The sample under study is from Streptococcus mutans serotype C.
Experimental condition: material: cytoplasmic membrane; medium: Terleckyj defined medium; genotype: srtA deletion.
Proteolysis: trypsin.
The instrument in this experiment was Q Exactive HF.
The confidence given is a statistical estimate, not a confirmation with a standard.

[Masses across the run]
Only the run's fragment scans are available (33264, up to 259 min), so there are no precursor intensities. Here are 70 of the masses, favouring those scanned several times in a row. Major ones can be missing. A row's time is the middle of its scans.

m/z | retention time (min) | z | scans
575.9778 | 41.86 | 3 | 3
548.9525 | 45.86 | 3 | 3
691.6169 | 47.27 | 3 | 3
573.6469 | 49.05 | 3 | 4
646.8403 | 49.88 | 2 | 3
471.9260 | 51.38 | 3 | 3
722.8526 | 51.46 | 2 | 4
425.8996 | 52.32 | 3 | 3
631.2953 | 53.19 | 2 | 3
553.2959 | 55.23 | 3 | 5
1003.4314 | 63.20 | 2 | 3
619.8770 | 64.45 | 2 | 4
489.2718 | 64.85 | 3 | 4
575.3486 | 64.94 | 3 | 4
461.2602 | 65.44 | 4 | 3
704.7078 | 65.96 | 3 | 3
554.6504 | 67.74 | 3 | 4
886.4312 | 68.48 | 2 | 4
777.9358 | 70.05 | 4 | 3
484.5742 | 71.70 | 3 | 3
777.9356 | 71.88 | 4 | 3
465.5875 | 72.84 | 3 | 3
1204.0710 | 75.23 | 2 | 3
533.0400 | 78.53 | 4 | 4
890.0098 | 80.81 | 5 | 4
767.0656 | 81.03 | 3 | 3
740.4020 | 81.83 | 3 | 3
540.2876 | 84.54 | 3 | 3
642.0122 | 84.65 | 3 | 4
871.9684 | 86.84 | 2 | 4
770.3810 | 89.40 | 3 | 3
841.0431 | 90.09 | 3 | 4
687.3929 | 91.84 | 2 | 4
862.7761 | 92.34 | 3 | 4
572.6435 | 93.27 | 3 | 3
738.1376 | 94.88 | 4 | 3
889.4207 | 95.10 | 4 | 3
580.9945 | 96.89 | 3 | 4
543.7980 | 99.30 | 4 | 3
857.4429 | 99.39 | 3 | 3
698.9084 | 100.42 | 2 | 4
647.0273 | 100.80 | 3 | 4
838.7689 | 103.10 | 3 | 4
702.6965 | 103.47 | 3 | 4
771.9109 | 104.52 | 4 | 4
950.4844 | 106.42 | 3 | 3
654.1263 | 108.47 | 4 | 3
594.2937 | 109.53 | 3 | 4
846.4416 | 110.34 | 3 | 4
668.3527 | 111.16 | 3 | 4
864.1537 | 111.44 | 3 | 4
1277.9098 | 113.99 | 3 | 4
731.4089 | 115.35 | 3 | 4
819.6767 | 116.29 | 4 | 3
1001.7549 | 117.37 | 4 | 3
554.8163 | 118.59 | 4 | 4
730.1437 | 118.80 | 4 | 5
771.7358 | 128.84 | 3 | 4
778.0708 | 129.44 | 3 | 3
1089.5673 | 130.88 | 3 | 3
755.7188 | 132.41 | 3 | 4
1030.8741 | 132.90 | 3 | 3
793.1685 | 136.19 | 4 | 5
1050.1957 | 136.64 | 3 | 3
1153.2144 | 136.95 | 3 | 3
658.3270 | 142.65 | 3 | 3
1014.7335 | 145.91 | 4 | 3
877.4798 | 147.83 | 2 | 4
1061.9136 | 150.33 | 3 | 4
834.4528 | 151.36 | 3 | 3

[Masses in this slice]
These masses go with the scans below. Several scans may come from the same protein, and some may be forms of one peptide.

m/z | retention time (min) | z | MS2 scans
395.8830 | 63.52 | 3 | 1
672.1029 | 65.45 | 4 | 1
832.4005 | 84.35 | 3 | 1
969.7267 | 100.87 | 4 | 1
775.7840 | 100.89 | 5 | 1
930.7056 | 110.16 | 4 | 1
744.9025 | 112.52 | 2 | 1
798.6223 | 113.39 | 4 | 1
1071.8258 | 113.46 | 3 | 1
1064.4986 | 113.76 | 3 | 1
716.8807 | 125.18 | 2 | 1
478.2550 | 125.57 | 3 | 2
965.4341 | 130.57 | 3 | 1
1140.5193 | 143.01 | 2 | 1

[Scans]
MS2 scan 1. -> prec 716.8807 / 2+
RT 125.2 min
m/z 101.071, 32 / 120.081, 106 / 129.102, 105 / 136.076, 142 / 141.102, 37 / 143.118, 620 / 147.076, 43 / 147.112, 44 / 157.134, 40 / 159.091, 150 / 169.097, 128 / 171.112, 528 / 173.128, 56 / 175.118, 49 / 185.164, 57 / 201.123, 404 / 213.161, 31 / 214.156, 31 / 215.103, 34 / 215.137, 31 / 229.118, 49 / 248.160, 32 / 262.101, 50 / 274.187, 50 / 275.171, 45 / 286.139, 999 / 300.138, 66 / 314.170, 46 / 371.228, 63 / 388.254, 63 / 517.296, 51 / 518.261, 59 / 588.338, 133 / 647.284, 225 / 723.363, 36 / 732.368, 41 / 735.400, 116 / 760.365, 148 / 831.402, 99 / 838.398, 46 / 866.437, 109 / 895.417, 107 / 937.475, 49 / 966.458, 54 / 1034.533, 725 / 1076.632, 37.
Explained peaks:
| m/z | ion |
|---|---|
| 147.112 | y1 |
| 275.171 | y3 |
| 388.254 | y4 |
| 517.296 | y5 |
| 588.338 | y6 |
| 735.400 | y7 |
| 866.437 | y8 |
| 937.475 | y9 |
| 1034.533 | y10 |
| 171.112 | b2 |
| 286.139 | b3 |
| 129.102 | y1-18 |
| 371.228 | y4-17 |
| 143.118 | a2 |
| 141.102 | internal PA-28 |
| 169.097 | internal PA |
| 201.123 | internal ID-28 |
| 229.118 | internal ID |
| 300.138 | internal PAM |
| 314.170 | internal AEL |
| 647.284 | internal PAMFAE |
| 120.081 | imm. F |
Likeliest peptide: GIDIPAMFAELAGK
P(correct): 99%
Also possible: none found
From: Thiamine pyrophosphate-dependent dehydrogenase E1 component subunit alpha (IGS65_008290, A0AAX1K1M4)

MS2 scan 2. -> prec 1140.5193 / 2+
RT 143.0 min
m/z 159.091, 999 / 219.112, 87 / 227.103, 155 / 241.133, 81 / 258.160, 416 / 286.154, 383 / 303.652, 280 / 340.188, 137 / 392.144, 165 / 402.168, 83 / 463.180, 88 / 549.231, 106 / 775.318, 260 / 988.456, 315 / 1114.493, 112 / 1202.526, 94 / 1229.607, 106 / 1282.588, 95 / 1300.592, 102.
Explained peaks:
| m/z | ion |
|---|---|
| 219.112 | b2 |
| 775.318 | b7 |
| 1114.493 | b10 |
| 1300.592 | b12 |
| 1282.588 | b12-18 |
| 227.103 | internal PE |
| 286.154 | internal VW |
| 392.144 | internal FED |
| 463.180 | internal AFED |
| 159.091 | imm. W |
Likeliest peptide: FAQDSPEPELSVAFEDVWVD
P(correct): 90%
Also possible: none found
From: Thiamine pyrophosphate-dependent dehydrogenase E1 component subunit alpha (IGS65_008290, A0AAX1K1M4)

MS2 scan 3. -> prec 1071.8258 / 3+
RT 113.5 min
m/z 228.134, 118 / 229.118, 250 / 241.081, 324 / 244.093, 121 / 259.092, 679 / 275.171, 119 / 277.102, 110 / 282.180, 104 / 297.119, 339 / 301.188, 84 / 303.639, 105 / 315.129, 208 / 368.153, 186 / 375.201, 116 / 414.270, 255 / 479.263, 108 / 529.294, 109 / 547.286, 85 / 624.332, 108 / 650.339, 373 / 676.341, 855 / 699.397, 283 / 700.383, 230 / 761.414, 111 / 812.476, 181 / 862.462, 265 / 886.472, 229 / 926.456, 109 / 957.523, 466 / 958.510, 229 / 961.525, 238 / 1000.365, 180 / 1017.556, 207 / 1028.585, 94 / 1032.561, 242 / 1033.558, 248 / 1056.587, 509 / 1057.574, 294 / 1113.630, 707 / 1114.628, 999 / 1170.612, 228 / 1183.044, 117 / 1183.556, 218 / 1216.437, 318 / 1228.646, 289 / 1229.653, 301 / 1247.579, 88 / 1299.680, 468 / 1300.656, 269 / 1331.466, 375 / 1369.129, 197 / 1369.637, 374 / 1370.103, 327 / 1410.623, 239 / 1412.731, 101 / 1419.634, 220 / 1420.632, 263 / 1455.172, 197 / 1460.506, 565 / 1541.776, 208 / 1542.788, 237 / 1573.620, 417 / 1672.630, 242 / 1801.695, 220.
Explained peaks:
| m/z | ion |
|---|---|
| 277.102 | y2 |
| 1000.365 | y8 |
| 1216.437 | y10 |
| 1331.466 | y11 |
| 1460.506 | y12 |
| 1573.620 | y13 |
| 1672.630 | y14 |
| 1801.695 | y15 |
| 547.286 | b4 |
| 676.341 | b5 |
| 886.472 | b7 |
| 957.523 | b8 |
| 479.263 | b8^2+ |
| 1056.587 | b9 |
| 1170.612 | b10 |
| 1299.680 | b11 |
| 650.339 | b11^2+ |
| 1412.731 | b12 |
| 1541.776 | b13 |
| 1369.129 | b23^2+ |
| 1419.634 | b24^2+ |
| 259.092 | y2-18 |
| 529.294 | b4-18 |
| 1410.623 | b24-18^2+ |
| 1028.585 | a9 |
| 228.134 | internal NL |
| 229.118 | internal EV |
| 244.093 | internal NE |
| 282.180 | internal PLA |
| 624.332 | internal PLAVNE |
| 1369.637 | b23^2+ 13C |
| 1542.788 | b13 13C |
Likeliest peptide: YRNLEPLAVNEIEVIEDSEEQEDTVEE plus a sodium ion in place of a proton (+21.982 Da), site not determined
P(correct): 90%
Also possible: none found
From: DNA-directed RNA polymerase subunit beta' (rpoC, Q8DS47)

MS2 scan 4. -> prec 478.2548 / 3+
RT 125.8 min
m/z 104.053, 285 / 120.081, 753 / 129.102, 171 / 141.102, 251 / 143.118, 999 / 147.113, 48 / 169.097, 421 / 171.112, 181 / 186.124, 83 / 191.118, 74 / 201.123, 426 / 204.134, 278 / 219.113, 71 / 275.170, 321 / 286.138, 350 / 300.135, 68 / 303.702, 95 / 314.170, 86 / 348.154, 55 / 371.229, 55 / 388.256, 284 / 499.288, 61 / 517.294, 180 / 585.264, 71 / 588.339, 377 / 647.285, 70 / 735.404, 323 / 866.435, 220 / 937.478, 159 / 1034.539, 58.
The same neutral mass as scan 1, in a different charge state. Recurring here: that scan's y3, y4, y5, y6, y7, y8, y9 and y10.
Explained peaks:
| m/z | ion |
|---|---|
| 147.113 | y1 |
| 204.134 | y2 |
| 275.170 | y3 |
| 388.256 | y4 |
| 517.294 | y5 |
| 588.339 | y6 |
| 735.404 | y7 |
| 866.435 | y8 |
| 937.478 | y9 |
| 1034.539 | y10 |
| 171.112 | b2 |
| 286.138 | b3 |
| 129.102 | y1-18 |
| 186.124 | y2-18 |
| 371.229 | y4-17 |
| 499.288 | y5-18 |
| 143.118 | a2 |
| 141.102 | internal PA-28 |
| 169.097 | internal PA |
| 191.118 | internal FA-28 |
| 219.113 | internal FA |
| 300.135 | internal PAM |
| 314.170 | internal AEL |
| 348.154 | internal FAE |
| 647.285 | internal PAMFAE |
| 104.053 | imm. M |
| 120.081 | imm. F |
Likeliest peptide: GIDIPAMFAELAGK
P(correct): 99%
Also possible: none found
From: Thiamine pyrophosphate-dependent dehydrogenase E1 component subunit alpha (IGS65_008290, A0AAX1K1M4)

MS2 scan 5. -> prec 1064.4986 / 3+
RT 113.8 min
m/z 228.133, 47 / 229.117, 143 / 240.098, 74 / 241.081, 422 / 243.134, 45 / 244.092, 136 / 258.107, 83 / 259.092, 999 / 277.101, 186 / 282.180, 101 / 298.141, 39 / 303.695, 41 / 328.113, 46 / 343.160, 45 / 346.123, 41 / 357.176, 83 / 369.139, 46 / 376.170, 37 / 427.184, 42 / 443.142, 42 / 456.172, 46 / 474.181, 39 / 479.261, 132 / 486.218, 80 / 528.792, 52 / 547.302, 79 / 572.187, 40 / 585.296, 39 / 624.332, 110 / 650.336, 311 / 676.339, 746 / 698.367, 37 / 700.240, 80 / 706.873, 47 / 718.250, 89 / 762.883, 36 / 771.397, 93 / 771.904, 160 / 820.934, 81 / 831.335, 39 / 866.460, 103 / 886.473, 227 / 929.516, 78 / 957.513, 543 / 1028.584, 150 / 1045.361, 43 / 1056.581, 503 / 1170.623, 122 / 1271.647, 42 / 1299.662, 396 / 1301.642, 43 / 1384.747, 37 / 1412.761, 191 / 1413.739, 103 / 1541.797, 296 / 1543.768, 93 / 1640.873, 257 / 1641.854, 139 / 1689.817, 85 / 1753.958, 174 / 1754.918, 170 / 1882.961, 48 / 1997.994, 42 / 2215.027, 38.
Compared with scan 3, the neutral mass is about 21.98 Da lighter. The peaks in common include that scan's b8^2+, b9, b10, b11, b11^2+, b12, b13 and y2.
Explained peaks:
| m/z | ion |
|---|---|
| 277.101 | y2 |
| 376.170 | y3 |
| 547.302 | b4 |
| 676.339 | b5 |
| 886.473 | b7 |
| 957.513 | b8 |
| 479.261 | b8^2+ |
| 1056.581 | b9 |
| 528.792 | b9^2+ |
| 1170.623 | b10 |
| 1299.662 | b11 |
| 650.336 | b11^2+ |
| 1412.761 | b12 |
| 706.873 | b12^2+ |
| 1541.797 | b13 |
| 771.397 | b13^2+ |
| 1640.873 | b14 |
| 820.934 | b14^2+ |
| 1753.958 | b15 |
| 1882.961 | b16 |
| 1997.994 | b17 |
| 259.092 | y2-18 |
| 831.335 | y7-18 |
| 698.367 | b12-17^2+ |
| 762.883 | b13-17^2+ |
| 929.516 | a8 |
| 1028.584 | a9 |
| 1384.747 | a12 |
| 228.133 | internal NL |
| 229.117 | internal EV |
| 240.098 | internal EQ-18 |
| 243.134 | internal LE |
| 244.092 | internal NE |
| 258.107 | internal EQ |
| 282.180 | internal PLA |
| 328.113 | internal SEE-18 |
| 343.160 | internal VNE |
| 346.123 | internal SEE |
| 357.176 | internal NLE |
| 474.181 | internal SEEQ |
| 486.218 | internal NEIE |
| 624.332 | internal PLAVNE |
| 771.904 | b13^2+ 13C |
Likeliest peptide: YRNLEPLAVNEIEVIEDSEEQEDTVEE
P(correct): 99%
Also possible: none found
From: DNA-directed RNA polymerase subunit beta' (rpoC, Q8DS47)

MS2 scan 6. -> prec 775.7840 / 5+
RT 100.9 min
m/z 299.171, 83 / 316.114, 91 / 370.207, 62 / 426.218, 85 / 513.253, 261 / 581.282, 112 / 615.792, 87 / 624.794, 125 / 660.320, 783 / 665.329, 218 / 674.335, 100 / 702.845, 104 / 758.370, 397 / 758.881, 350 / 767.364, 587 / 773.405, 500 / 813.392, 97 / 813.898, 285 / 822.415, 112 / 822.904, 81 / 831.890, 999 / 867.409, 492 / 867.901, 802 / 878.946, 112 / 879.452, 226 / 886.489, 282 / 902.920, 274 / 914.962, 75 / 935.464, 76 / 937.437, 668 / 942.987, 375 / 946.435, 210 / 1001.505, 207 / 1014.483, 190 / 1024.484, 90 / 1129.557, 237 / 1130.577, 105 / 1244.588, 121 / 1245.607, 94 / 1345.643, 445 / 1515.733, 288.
Explained peaks:
| m/z | ion |
|---|---|
| 426.218 | y3 |
| 513.253 | y4 |
| 660.320 | y5 |
| 773.405 | y6 |
| 886.489 | y7 |
| 1001.505 | y8 |
| 1129.557 | y9 |
| 1244.588 | y10 |
| 1345.643 | y11 |
| 1515.733 | y13 |
| 758.370 | y13^2+ |
| 822.415 | y14^2+ |
| 878.946 | y15^2+ |
| 942.987 | y17^2+ |
| 1014.483 | b9 |
| 581.282 | b10^2+ |
| 624.794 | b11^2+ |
| 674.335 | b12^2+ |
| 702.845 | b13^2+ |
| 767.364 | b14^2+ |
| 831.890 | b15^2+ |
| 867.409 | b16^2+ |
| 902.920 | b17^2+ |
| 946.435 | b18^2+ |
| 1024.484 | b20^2+ |
| 813.392 | y14-18^2+ |
| 813.898 | y14-17^2+ |
| 615.792 | b11-18^2+ |
| 665.329 | b12-18^2+ |
| 937.437 | b18-18^2+ |
| 299.171 | internal IQG |
| 316.114 | internal GEE |
| 370.207 | internal GAIQ |
| 879.452 | y15^2+ 13C |
Likeliest peptide: RGFVQGMTHFSVGEEAASVGAIQGLTDQDIIFSNHR
P(correct): 99%
Also possible: none found
From: Thiamine pyrophosphate-dependent dehydrogenase E1 component subunit alpha (IGS65_008290, A0AAX1K1M4)

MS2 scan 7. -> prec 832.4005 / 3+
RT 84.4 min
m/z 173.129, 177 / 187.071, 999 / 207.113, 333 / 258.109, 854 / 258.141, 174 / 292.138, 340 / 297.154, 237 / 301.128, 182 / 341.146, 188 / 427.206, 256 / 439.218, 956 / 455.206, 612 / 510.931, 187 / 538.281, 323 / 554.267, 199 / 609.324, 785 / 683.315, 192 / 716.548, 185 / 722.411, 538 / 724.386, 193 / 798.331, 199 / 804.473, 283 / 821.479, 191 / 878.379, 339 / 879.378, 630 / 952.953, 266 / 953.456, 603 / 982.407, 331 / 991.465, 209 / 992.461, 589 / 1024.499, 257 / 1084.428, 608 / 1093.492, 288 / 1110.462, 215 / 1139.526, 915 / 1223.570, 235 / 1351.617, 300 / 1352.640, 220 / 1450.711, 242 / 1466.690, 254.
Explained peaks:
| m/z | ion |
|---|---|
| 439.218 | y3 |
| 538.281 | y4 |
| 609.324 | y5 |
| 722.411 | y6 |
| 821.479 | y7 |
| 1351.617 | y12 |
| 1450.711 | y13 |
| 952.953 | y17^2+ |
| 187.071 | b2 |
| 258.109 | b3 |
| 258.141 | y2-18 |
| 878.379 | b17-18^2+ |
| 292.138 | internal PGH |
| 455.206 | internal PGHY |
| 683.315 | internal PGHYVE |
| 953.456 | y17^2+ 13C |
Likeliest peptide: ADAYGIPGHYVEDGNDVIAVYEK
P(correct): 90%
Also possible: none found
From: Thiamine pyrophosphate-dependent dehydrogenase E1 component subunit alpha (IGS65_008290, A0AAX1K1M4)

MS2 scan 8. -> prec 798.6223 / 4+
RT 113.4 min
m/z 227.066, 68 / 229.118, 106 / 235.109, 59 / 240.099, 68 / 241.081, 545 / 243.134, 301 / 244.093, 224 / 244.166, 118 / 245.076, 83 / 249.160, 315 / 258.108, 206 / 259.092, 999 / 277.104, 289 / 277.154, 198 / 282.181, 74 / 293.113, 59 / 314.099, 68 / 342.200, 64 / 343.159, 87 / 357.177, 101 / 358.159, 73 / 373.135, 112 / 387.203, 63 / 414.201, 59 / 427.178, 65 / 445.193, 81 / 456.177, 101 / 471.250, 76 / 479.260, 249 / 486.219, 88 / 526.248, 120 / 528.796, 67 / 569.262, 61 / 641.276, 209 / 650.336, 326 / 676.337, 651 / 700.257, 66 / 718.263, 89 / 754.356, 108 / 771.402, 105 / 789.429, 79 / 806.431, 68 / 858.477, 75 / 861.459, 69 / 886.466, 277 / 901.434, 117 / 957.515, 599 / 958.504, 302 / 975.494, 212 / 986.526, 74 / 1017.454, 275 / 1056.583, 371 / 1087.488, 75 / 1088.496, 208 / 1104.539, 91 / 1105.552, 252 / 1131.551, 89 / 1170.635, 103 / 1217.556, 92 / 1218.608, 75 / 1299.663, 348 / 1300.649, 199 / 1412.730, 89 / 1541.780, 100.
Same neutral mass as scan 5, at another charge and at about the same time. The peaks in common include scan 5's b9^2+, b10, b11, b11^2+, b12, b13, b13^2+ and y2.
Explained peaks:
| m/z | ion |
|---|---|
| 277.104 | y2 |
| 676.337 | b5 |
| 387.203 | b6^2+ |
| 886.466 | b7 |
| 957.515 | b8 |
| 479.260 | b8^2+ |
| 1056.583 | b9 |
| 528.796 | b9^2+ |
| 1170.635 | b10 |
| 1299.663 | b11 |
| 650.336 | b11^2+ |
| 1412.730 | b12 |
| 1541.780 | b13 |
| 771.402 | b13^2+ |
| 259.092 | y2-18 |
| 358.159 | y3-18 |
| 858.477 | a7 |
| 227.066 | internal ED-18 |
| 229.118 | internal EV |
| 240.099 | internal EQ-18 |
| 243.134 | internal LE |
| 244.093 | internal NE |
| 245.076 | internal ED |
| 258.108 | internal EQ |
| 282.181 | internal PLA |
| 342.200 | internal IEV |
| 343.159 | internal VNE |
| 357.177 | internal NLE |
| 373.135 | internal QED |
| 414.201 | internal AVNE |
| 445.193 | internal IEDS |
| 486.219 | internal NEIE |
Likeliest peptide: YRNLEPLAVNEIEVIEDSEEQEDTVEE
P(correct): 90%
Also possible: none found
From: DNA-directed RNA polymerase subunit beta' (rpoC, Q8DS47)

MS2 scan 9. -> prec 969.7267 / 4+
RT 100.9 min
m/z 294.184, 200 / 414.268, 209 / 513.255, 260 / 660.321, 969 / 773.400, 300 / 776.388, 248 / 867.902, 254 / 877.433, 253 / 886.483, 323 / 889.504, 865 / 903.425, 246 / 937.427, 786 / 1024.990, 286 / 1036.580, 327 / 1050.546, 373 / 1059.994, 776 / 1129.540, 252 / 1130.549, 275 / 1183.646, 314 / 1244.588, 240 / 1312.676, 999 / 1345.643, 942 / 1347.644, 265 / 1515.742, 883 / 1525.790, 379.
Explained peaks:
| m/z | ion |
|---|---|
| 513.255 | y4 |
| 660.321 | y5 |
| 773.400 | y6 |
| 886.483 | y7 |
| 1244.588 | y10 |
| 1345.643 | y11 |
| 1515.742 | y13 |
| 776.388 | b7 |
| 877.433 | b8 |
| 1347.644 | b12 |
| 1059.994 | b21^2+ |
| 937.427 | b18-18^2+ |
Likeliest peptide: RGFVQGMTHFSVGEEAASVGAIQGLTDQDIIFSNHR with an M+1 precursor
P(correct): 80%
Also possible: RGFVQGMTHFSVGEEAASVGAIQ(+0.98)GLTDQDIIFSNHR 5%
From: Thiamine pyrophosphate-dependent dehydrogenase E1 component subunit alpha (IGS65_008290, A0AAX1K1M4)

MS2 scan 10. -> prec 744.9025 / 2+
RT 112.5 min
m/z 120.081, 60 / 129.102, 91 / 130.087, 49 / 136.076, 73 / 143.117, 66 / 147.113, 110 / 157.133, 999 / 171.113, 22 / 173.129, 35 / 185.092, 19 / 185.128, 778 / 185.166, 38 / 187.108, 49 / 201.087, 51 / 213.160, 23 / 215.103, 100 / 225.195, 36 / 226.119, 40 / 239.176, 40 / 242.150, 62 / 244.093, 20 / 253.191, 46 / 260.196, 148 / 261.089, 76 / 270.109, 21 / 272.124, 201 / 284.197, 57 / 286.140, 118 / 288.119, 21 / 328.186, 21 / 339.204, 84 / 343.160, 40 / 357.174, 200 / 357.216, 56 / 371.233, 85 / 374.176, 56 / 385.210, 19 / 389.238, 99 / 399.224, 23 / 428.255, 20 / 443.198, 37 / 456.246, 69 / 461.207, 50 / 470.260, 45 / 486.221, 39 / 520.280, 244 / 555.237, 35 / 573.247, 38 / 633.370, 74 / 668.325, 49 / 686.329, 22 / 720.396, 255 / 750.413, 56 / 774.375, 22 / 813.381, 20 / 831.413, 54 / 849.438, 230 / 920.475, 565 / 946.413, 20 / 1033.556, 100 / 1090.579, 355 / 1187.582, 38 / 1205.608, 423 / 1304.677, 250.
Explained peaks:
| m/z | ion |
|---|---|
| 147.113 | y1 |
| 260.196 | y2 |
| 389.238 | y3 |
| 520.280 | y4 |
| 633.370 | y5 |
| 720.396 | y6 |
| 849.438 | y7 |
| 920.475 | y8 |
| 1033.556 | y9 |
| 1090.579 | y10 |
| 1205.608 | y11 |
| 1304.677 | y12 |
| 185.128 | b2 |
| 284.197 | b3 |
| 399.224 | b4 |
| 456.246 | b5 |
| 129.102 | y1-18 |
| 130.087 | y1-17 |
| 157.133 | a2 |
| 143.117 | internal GL-28 |
| 171.113 | internal GL |
| 185.166 | internal IV-28 |
| 187.108 | internal VD-28 |
| 201.087 | internal AE |
| 213.160 | internal IV |
| 215.103 | internal VD |
| 242.150 | internal GLA |
| 261.089 | internal ME |
| 270.109 | internal AES-18 |
| 272.124 | internal VDG |
| 286.140 | internal DGL |
| 288.119 | internal AES |
| 328.186 | internal IVD |
| 374.176 | internal IME |
| 385.210 | internal IVDG |
| 461.207 | internal ESIM |
Likeliest peptide: AIVDGLAESIMELK
P(correct): 99%
Also possible: none found
From: SPFH domain-containing protein (IGS65_006640, A0AAX1K0Y4)

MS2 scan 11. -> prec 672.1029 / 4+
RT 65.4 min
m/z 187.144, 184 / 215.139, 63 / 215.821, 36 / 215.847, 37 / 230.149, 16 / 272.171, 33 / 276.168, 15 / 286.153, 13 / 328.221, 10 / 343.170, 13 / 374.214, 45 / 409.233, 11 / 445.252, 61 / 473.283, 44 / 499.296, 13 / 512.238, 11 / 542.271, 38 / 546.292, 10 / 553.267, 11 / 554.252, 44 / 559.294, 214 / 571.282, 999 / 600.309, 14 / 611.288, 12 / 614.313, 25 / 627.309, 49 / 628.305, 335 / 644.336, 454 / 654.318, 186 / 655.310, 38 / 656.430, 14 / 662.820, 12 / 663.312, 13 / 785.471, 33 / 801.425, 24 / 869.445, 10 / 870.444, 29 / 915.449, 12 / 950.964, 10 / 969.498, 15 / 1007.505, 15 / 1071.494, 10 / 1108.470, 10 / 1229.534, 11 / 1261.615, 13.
Explained peaks:
| m/z | ion |
|---|---|
| 374.214 | y3 |
| 445.252 | y4 |
| 559.294 | y5 |
| 801.425 | y7 |
| 915.449 | y8 |
| 1261.615 | y11 |
| 950.964 | y17^2+ |
| 215.139 | b2 |
| 328.221 | b3 |
| 656.430 | b6 |
| 785.471 | b7 |
| 1007.505 | b18^2+ |
| 286.153 | y2-17 |
| 542.271 | y5-17 |
| 187.144 | a2 |
| 512.238 | internal PDAEV |
Likeliest peptide: TLITKVEPDAEVKQSMNEINAAQR
P(correct): 90%
Also possible: none found
From: SPFH domain-containing protein (IGS65_006640, A0AAX1K0Y4)

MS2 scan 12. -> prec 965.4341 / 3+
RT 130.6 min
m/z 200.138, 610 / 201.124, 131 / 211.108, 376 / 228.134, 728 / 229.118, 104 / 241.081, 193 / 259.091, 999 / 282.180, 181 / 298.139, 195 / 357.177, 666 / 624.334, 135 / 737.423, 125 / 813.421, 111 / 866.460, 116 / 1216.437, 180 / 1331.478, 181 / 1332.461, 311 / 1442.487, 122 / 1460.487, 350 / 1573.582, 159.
Explained peaks:
| m/z | ion |
|---|---|
| 1216.437 | y10 |
| 1331.478 | y11 |
| 1573.582 | y13 |
| 228.134 | b2 |
| 357.177 | b3 |
| 737.423 | b7 |
| 259.091 | y2-18 |
| 1442.487 | y12-18 |
| 211.108 | b2-17 |
| 200.138 | a2 |
| 201.124 | internal TV |
| 229.118 | internal EV |
| 282.180 | internal PLA |
| 624.334 | internal PLAVNE |
Likeliest peptide: NLEPLAVNEIEVIEDSEEQEDTVEE with a sodium ion in place of a proton (+21.982 Da) (unlocalised)
P(correct): 40%
Also possible: none found
From: DNA-directed RNA polymerase subunit beta' (rpoC, Q8DS47), if the peptide is right

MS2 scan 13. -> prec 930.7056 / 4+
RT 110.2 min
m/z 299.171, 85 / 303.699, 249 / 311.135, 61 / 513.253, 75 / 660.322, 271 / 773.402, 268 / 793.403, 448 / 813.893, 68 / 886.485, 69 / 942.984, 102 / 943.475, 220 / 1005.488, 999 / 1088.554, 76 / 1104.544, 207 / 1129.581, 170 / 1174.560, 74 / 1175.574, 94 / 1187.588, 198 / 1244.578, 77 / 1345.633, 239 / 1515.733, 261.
Explained peaks:
| m/z | ion |
|---|---|
| 513.253 | y4 |
| 660.322 | y5 |
| 773.402 | y6 |
| 886.485 | y7 |
| 1129.581 | y9 |
| 1244.578 | y10 |
| 1345.633 | y11 |
| 1515.733 | y13 |
| 942.984 | y17^2+ |
| 1187.588 | b24^2+ |
| 813.893 | y14-17^2+ |
| 299.171 | internal IQG |
Likeliest peptide: GFVQGMTHFSVGEEAASVGAIQGLTDQDIIFSNHR with an M+1 precursor
P(correct): 85%
Also possible: none found
From: Thiamine pyrophosphate-dependent dehydrogenase E1 component subunit alpha (IGS65_008290, A0AAX1K1M4)

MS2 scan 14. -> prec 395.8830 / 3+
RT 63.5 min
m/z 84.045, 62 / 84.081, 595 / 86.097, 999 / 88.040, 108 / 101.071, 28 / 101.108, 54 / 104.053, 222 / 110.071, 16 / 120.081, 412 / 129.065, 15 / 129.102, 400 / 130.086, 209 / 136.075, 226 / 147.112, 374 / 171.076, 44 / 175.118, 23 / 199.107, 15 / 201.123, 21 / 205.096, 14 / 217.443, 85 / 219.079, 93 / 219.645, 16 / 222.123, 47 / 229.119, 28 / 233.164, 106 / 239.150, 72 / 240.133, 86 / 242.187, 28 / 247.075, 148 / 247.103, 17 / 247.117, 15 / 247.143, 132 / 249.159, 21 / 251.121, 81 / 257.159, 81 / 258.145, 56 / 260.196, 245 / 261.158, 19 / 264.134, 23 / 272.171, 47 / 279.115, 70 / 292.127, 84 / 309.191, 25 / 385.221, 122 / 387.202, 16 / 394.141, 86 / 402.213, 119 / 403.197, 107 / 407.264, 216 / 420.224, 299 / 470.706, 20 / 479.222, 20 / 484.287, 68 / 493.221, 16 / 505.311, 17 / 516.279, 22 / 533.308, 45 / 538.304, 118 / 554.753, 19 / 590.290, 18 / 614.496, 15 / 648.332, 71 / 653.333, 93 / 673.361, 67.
Explained peaks:
| m/z | ion |
|---|---|
| 147.112 | y1 |
| 260.196 | y2 |
| 407.264 | y3 |
| 538.304 | y4 |
| 653.333 | y5 |
| 257.159 | b2 |
| 420.224 | b3 |
| 533.308 | b4 |
| 648.332 | b5 |
| 129.102 | y1-18 |
| 130.086 | y1-17 |
| 242.187 | y2-18 |
| 239.150 | b2-18 |
| 240.133 | b2-17 |
| 120.081 | b2-18^2+ |
| 402.213 | b3-18 |
| 403.197 | b3-17 |
| 516.279 | b4-17 |
| 101.108 | a1 |
| 505.311 | a4 |
| 201.123 | internal LD-28 |
| 219.079 | internal DM-28 |
| 229.119 | internal LD |
| 233.164 | internal FL-28 |
| 247.075 | internal DM |
| 251.121 | internal MF-28 |
| 261.158 | internal FL |
| 264.134 | internal QY-28 |
| 279.115 | internal MF |
| 292.127 | internal QY |
| 394.141 | internal DMF |
| 84.045 | imm. Q-17 |
| 84.081 | imm. K-17 |
| 86.097 | imm. L/I |
| 88.040 | imm. D |
| 101.071 | imm. Q |
| 104.053 | imm. M |
| 136.075 | imm. Y |
Likeliest peptide: KQYLDMFLK
P(correct): 99%
Also possible: none found
From: Thiamine pyrophosphate-dependent dehydrogenase E1 component subunit alpha (IGS65_008290, A0AAX1K1M4)

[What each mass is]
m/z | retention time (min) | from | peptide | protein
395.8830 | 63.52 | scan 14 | KQYLDMFLK | Thiamine pyrophosphate-dependent dehydrogenase E1 component subunit alpha (A0AAX1K1M4)
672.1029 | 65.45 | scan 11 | TLITKVEPDAEVKQSMNEINAAQR | SPFH domain-containing protein (A0AAX1K0Y4)
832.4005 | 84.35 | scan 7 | ADAYGIPGHYVEDGNDVIAVYEK | Thiamine pyrophosphate-dependent dehydrogenase E1 component subunit alpha (A0AAX1K1M4)
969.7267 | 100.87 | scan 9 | RGFVQGMTHFSVGEEAASVGAIQGLTDQDIIFSNHR with an M+1 precursor (uncertain) | Thiamine pyrophosphate-dependent dehydrogenase E1 component subunit alpha (A0AAX1K1M4)
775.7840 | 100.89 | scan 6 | RGFVQGMTHFSVGEEAASVGAIQGLTDQDIIFSNHR | Thiamine pyrophosphate-dependent dehydrogenase E1 component subunit alpha (A0AAX1K1M4)
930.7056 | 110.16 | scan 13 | GFVQGMTHFSVGEEAASVGAIQGLTDQDIIFSNHR with an M+1 precursor | Thiamine pyrophosphate-dependent dehydrogenase E1 component subunit alpha (A0AAX1K1M4)
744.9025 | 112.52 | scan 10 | AIVDGLAESIMELK | SPFH domain-containing protein (A0AAX1K0Y4)
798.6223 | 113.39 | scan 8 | YRNLEPLAVNEIEVIEDSEEQEDTVEE | rpoC
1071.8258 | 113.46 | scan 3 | YRNLEPLAVNEIEVIEDSEEQEDTVEE with a sodium ion in place of a proton (+21.982 Da); the site is not settled | rpoC
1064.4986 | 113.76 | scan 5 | YRNLEPLAVNEIEVIEDSEEQEDTVEE | rpoC
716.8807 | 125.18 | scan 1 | GIDIPAMFAELAGK | Thiamine pyrophosphate-dependent dehydrogenase E1 component subunit alpha (A0AAX1K1M4)
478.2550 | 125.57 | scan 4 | GIDIPAMFAELAGK | Thiamine pyrophosphate-dependent dehydrogenase E1 component subunit alpha (A0AAX1K1M4)
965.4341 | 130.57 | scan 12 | NLEPLAVNEIEVIEDSEEQEDTVEE with a sodium ion in place of a proton (+21.982 Da); the site is not settled (only a guess) | rpoC, if the peptide is right
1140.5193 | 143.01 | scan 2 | FAQDSPEPELSVAFEDVWVD | Thiamine pyrophosphate-dependent dehydrogenase E1 component subunit alpha (A0AAX1K1M4)

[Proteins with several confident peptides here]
- Scans 1, 2, 4, 6, 7, 9, 13 and 14: 6 peptides of Thiamine pyrophosphate-dependent dehydrogenase E1 component subunit alpha (IGS65_008290, A0AAX1K1M4). These scans cover residues 16-24, 41-76, 85-98, 205-227 and 312-331 of its 331 residues.
- Scans 10 and 11: 2 peptides of SPFH domain-containing protein (IGS65_006640, A0AAX1K0Y4). These scans cover residues 161-184 and 224-237 of its 295 residues.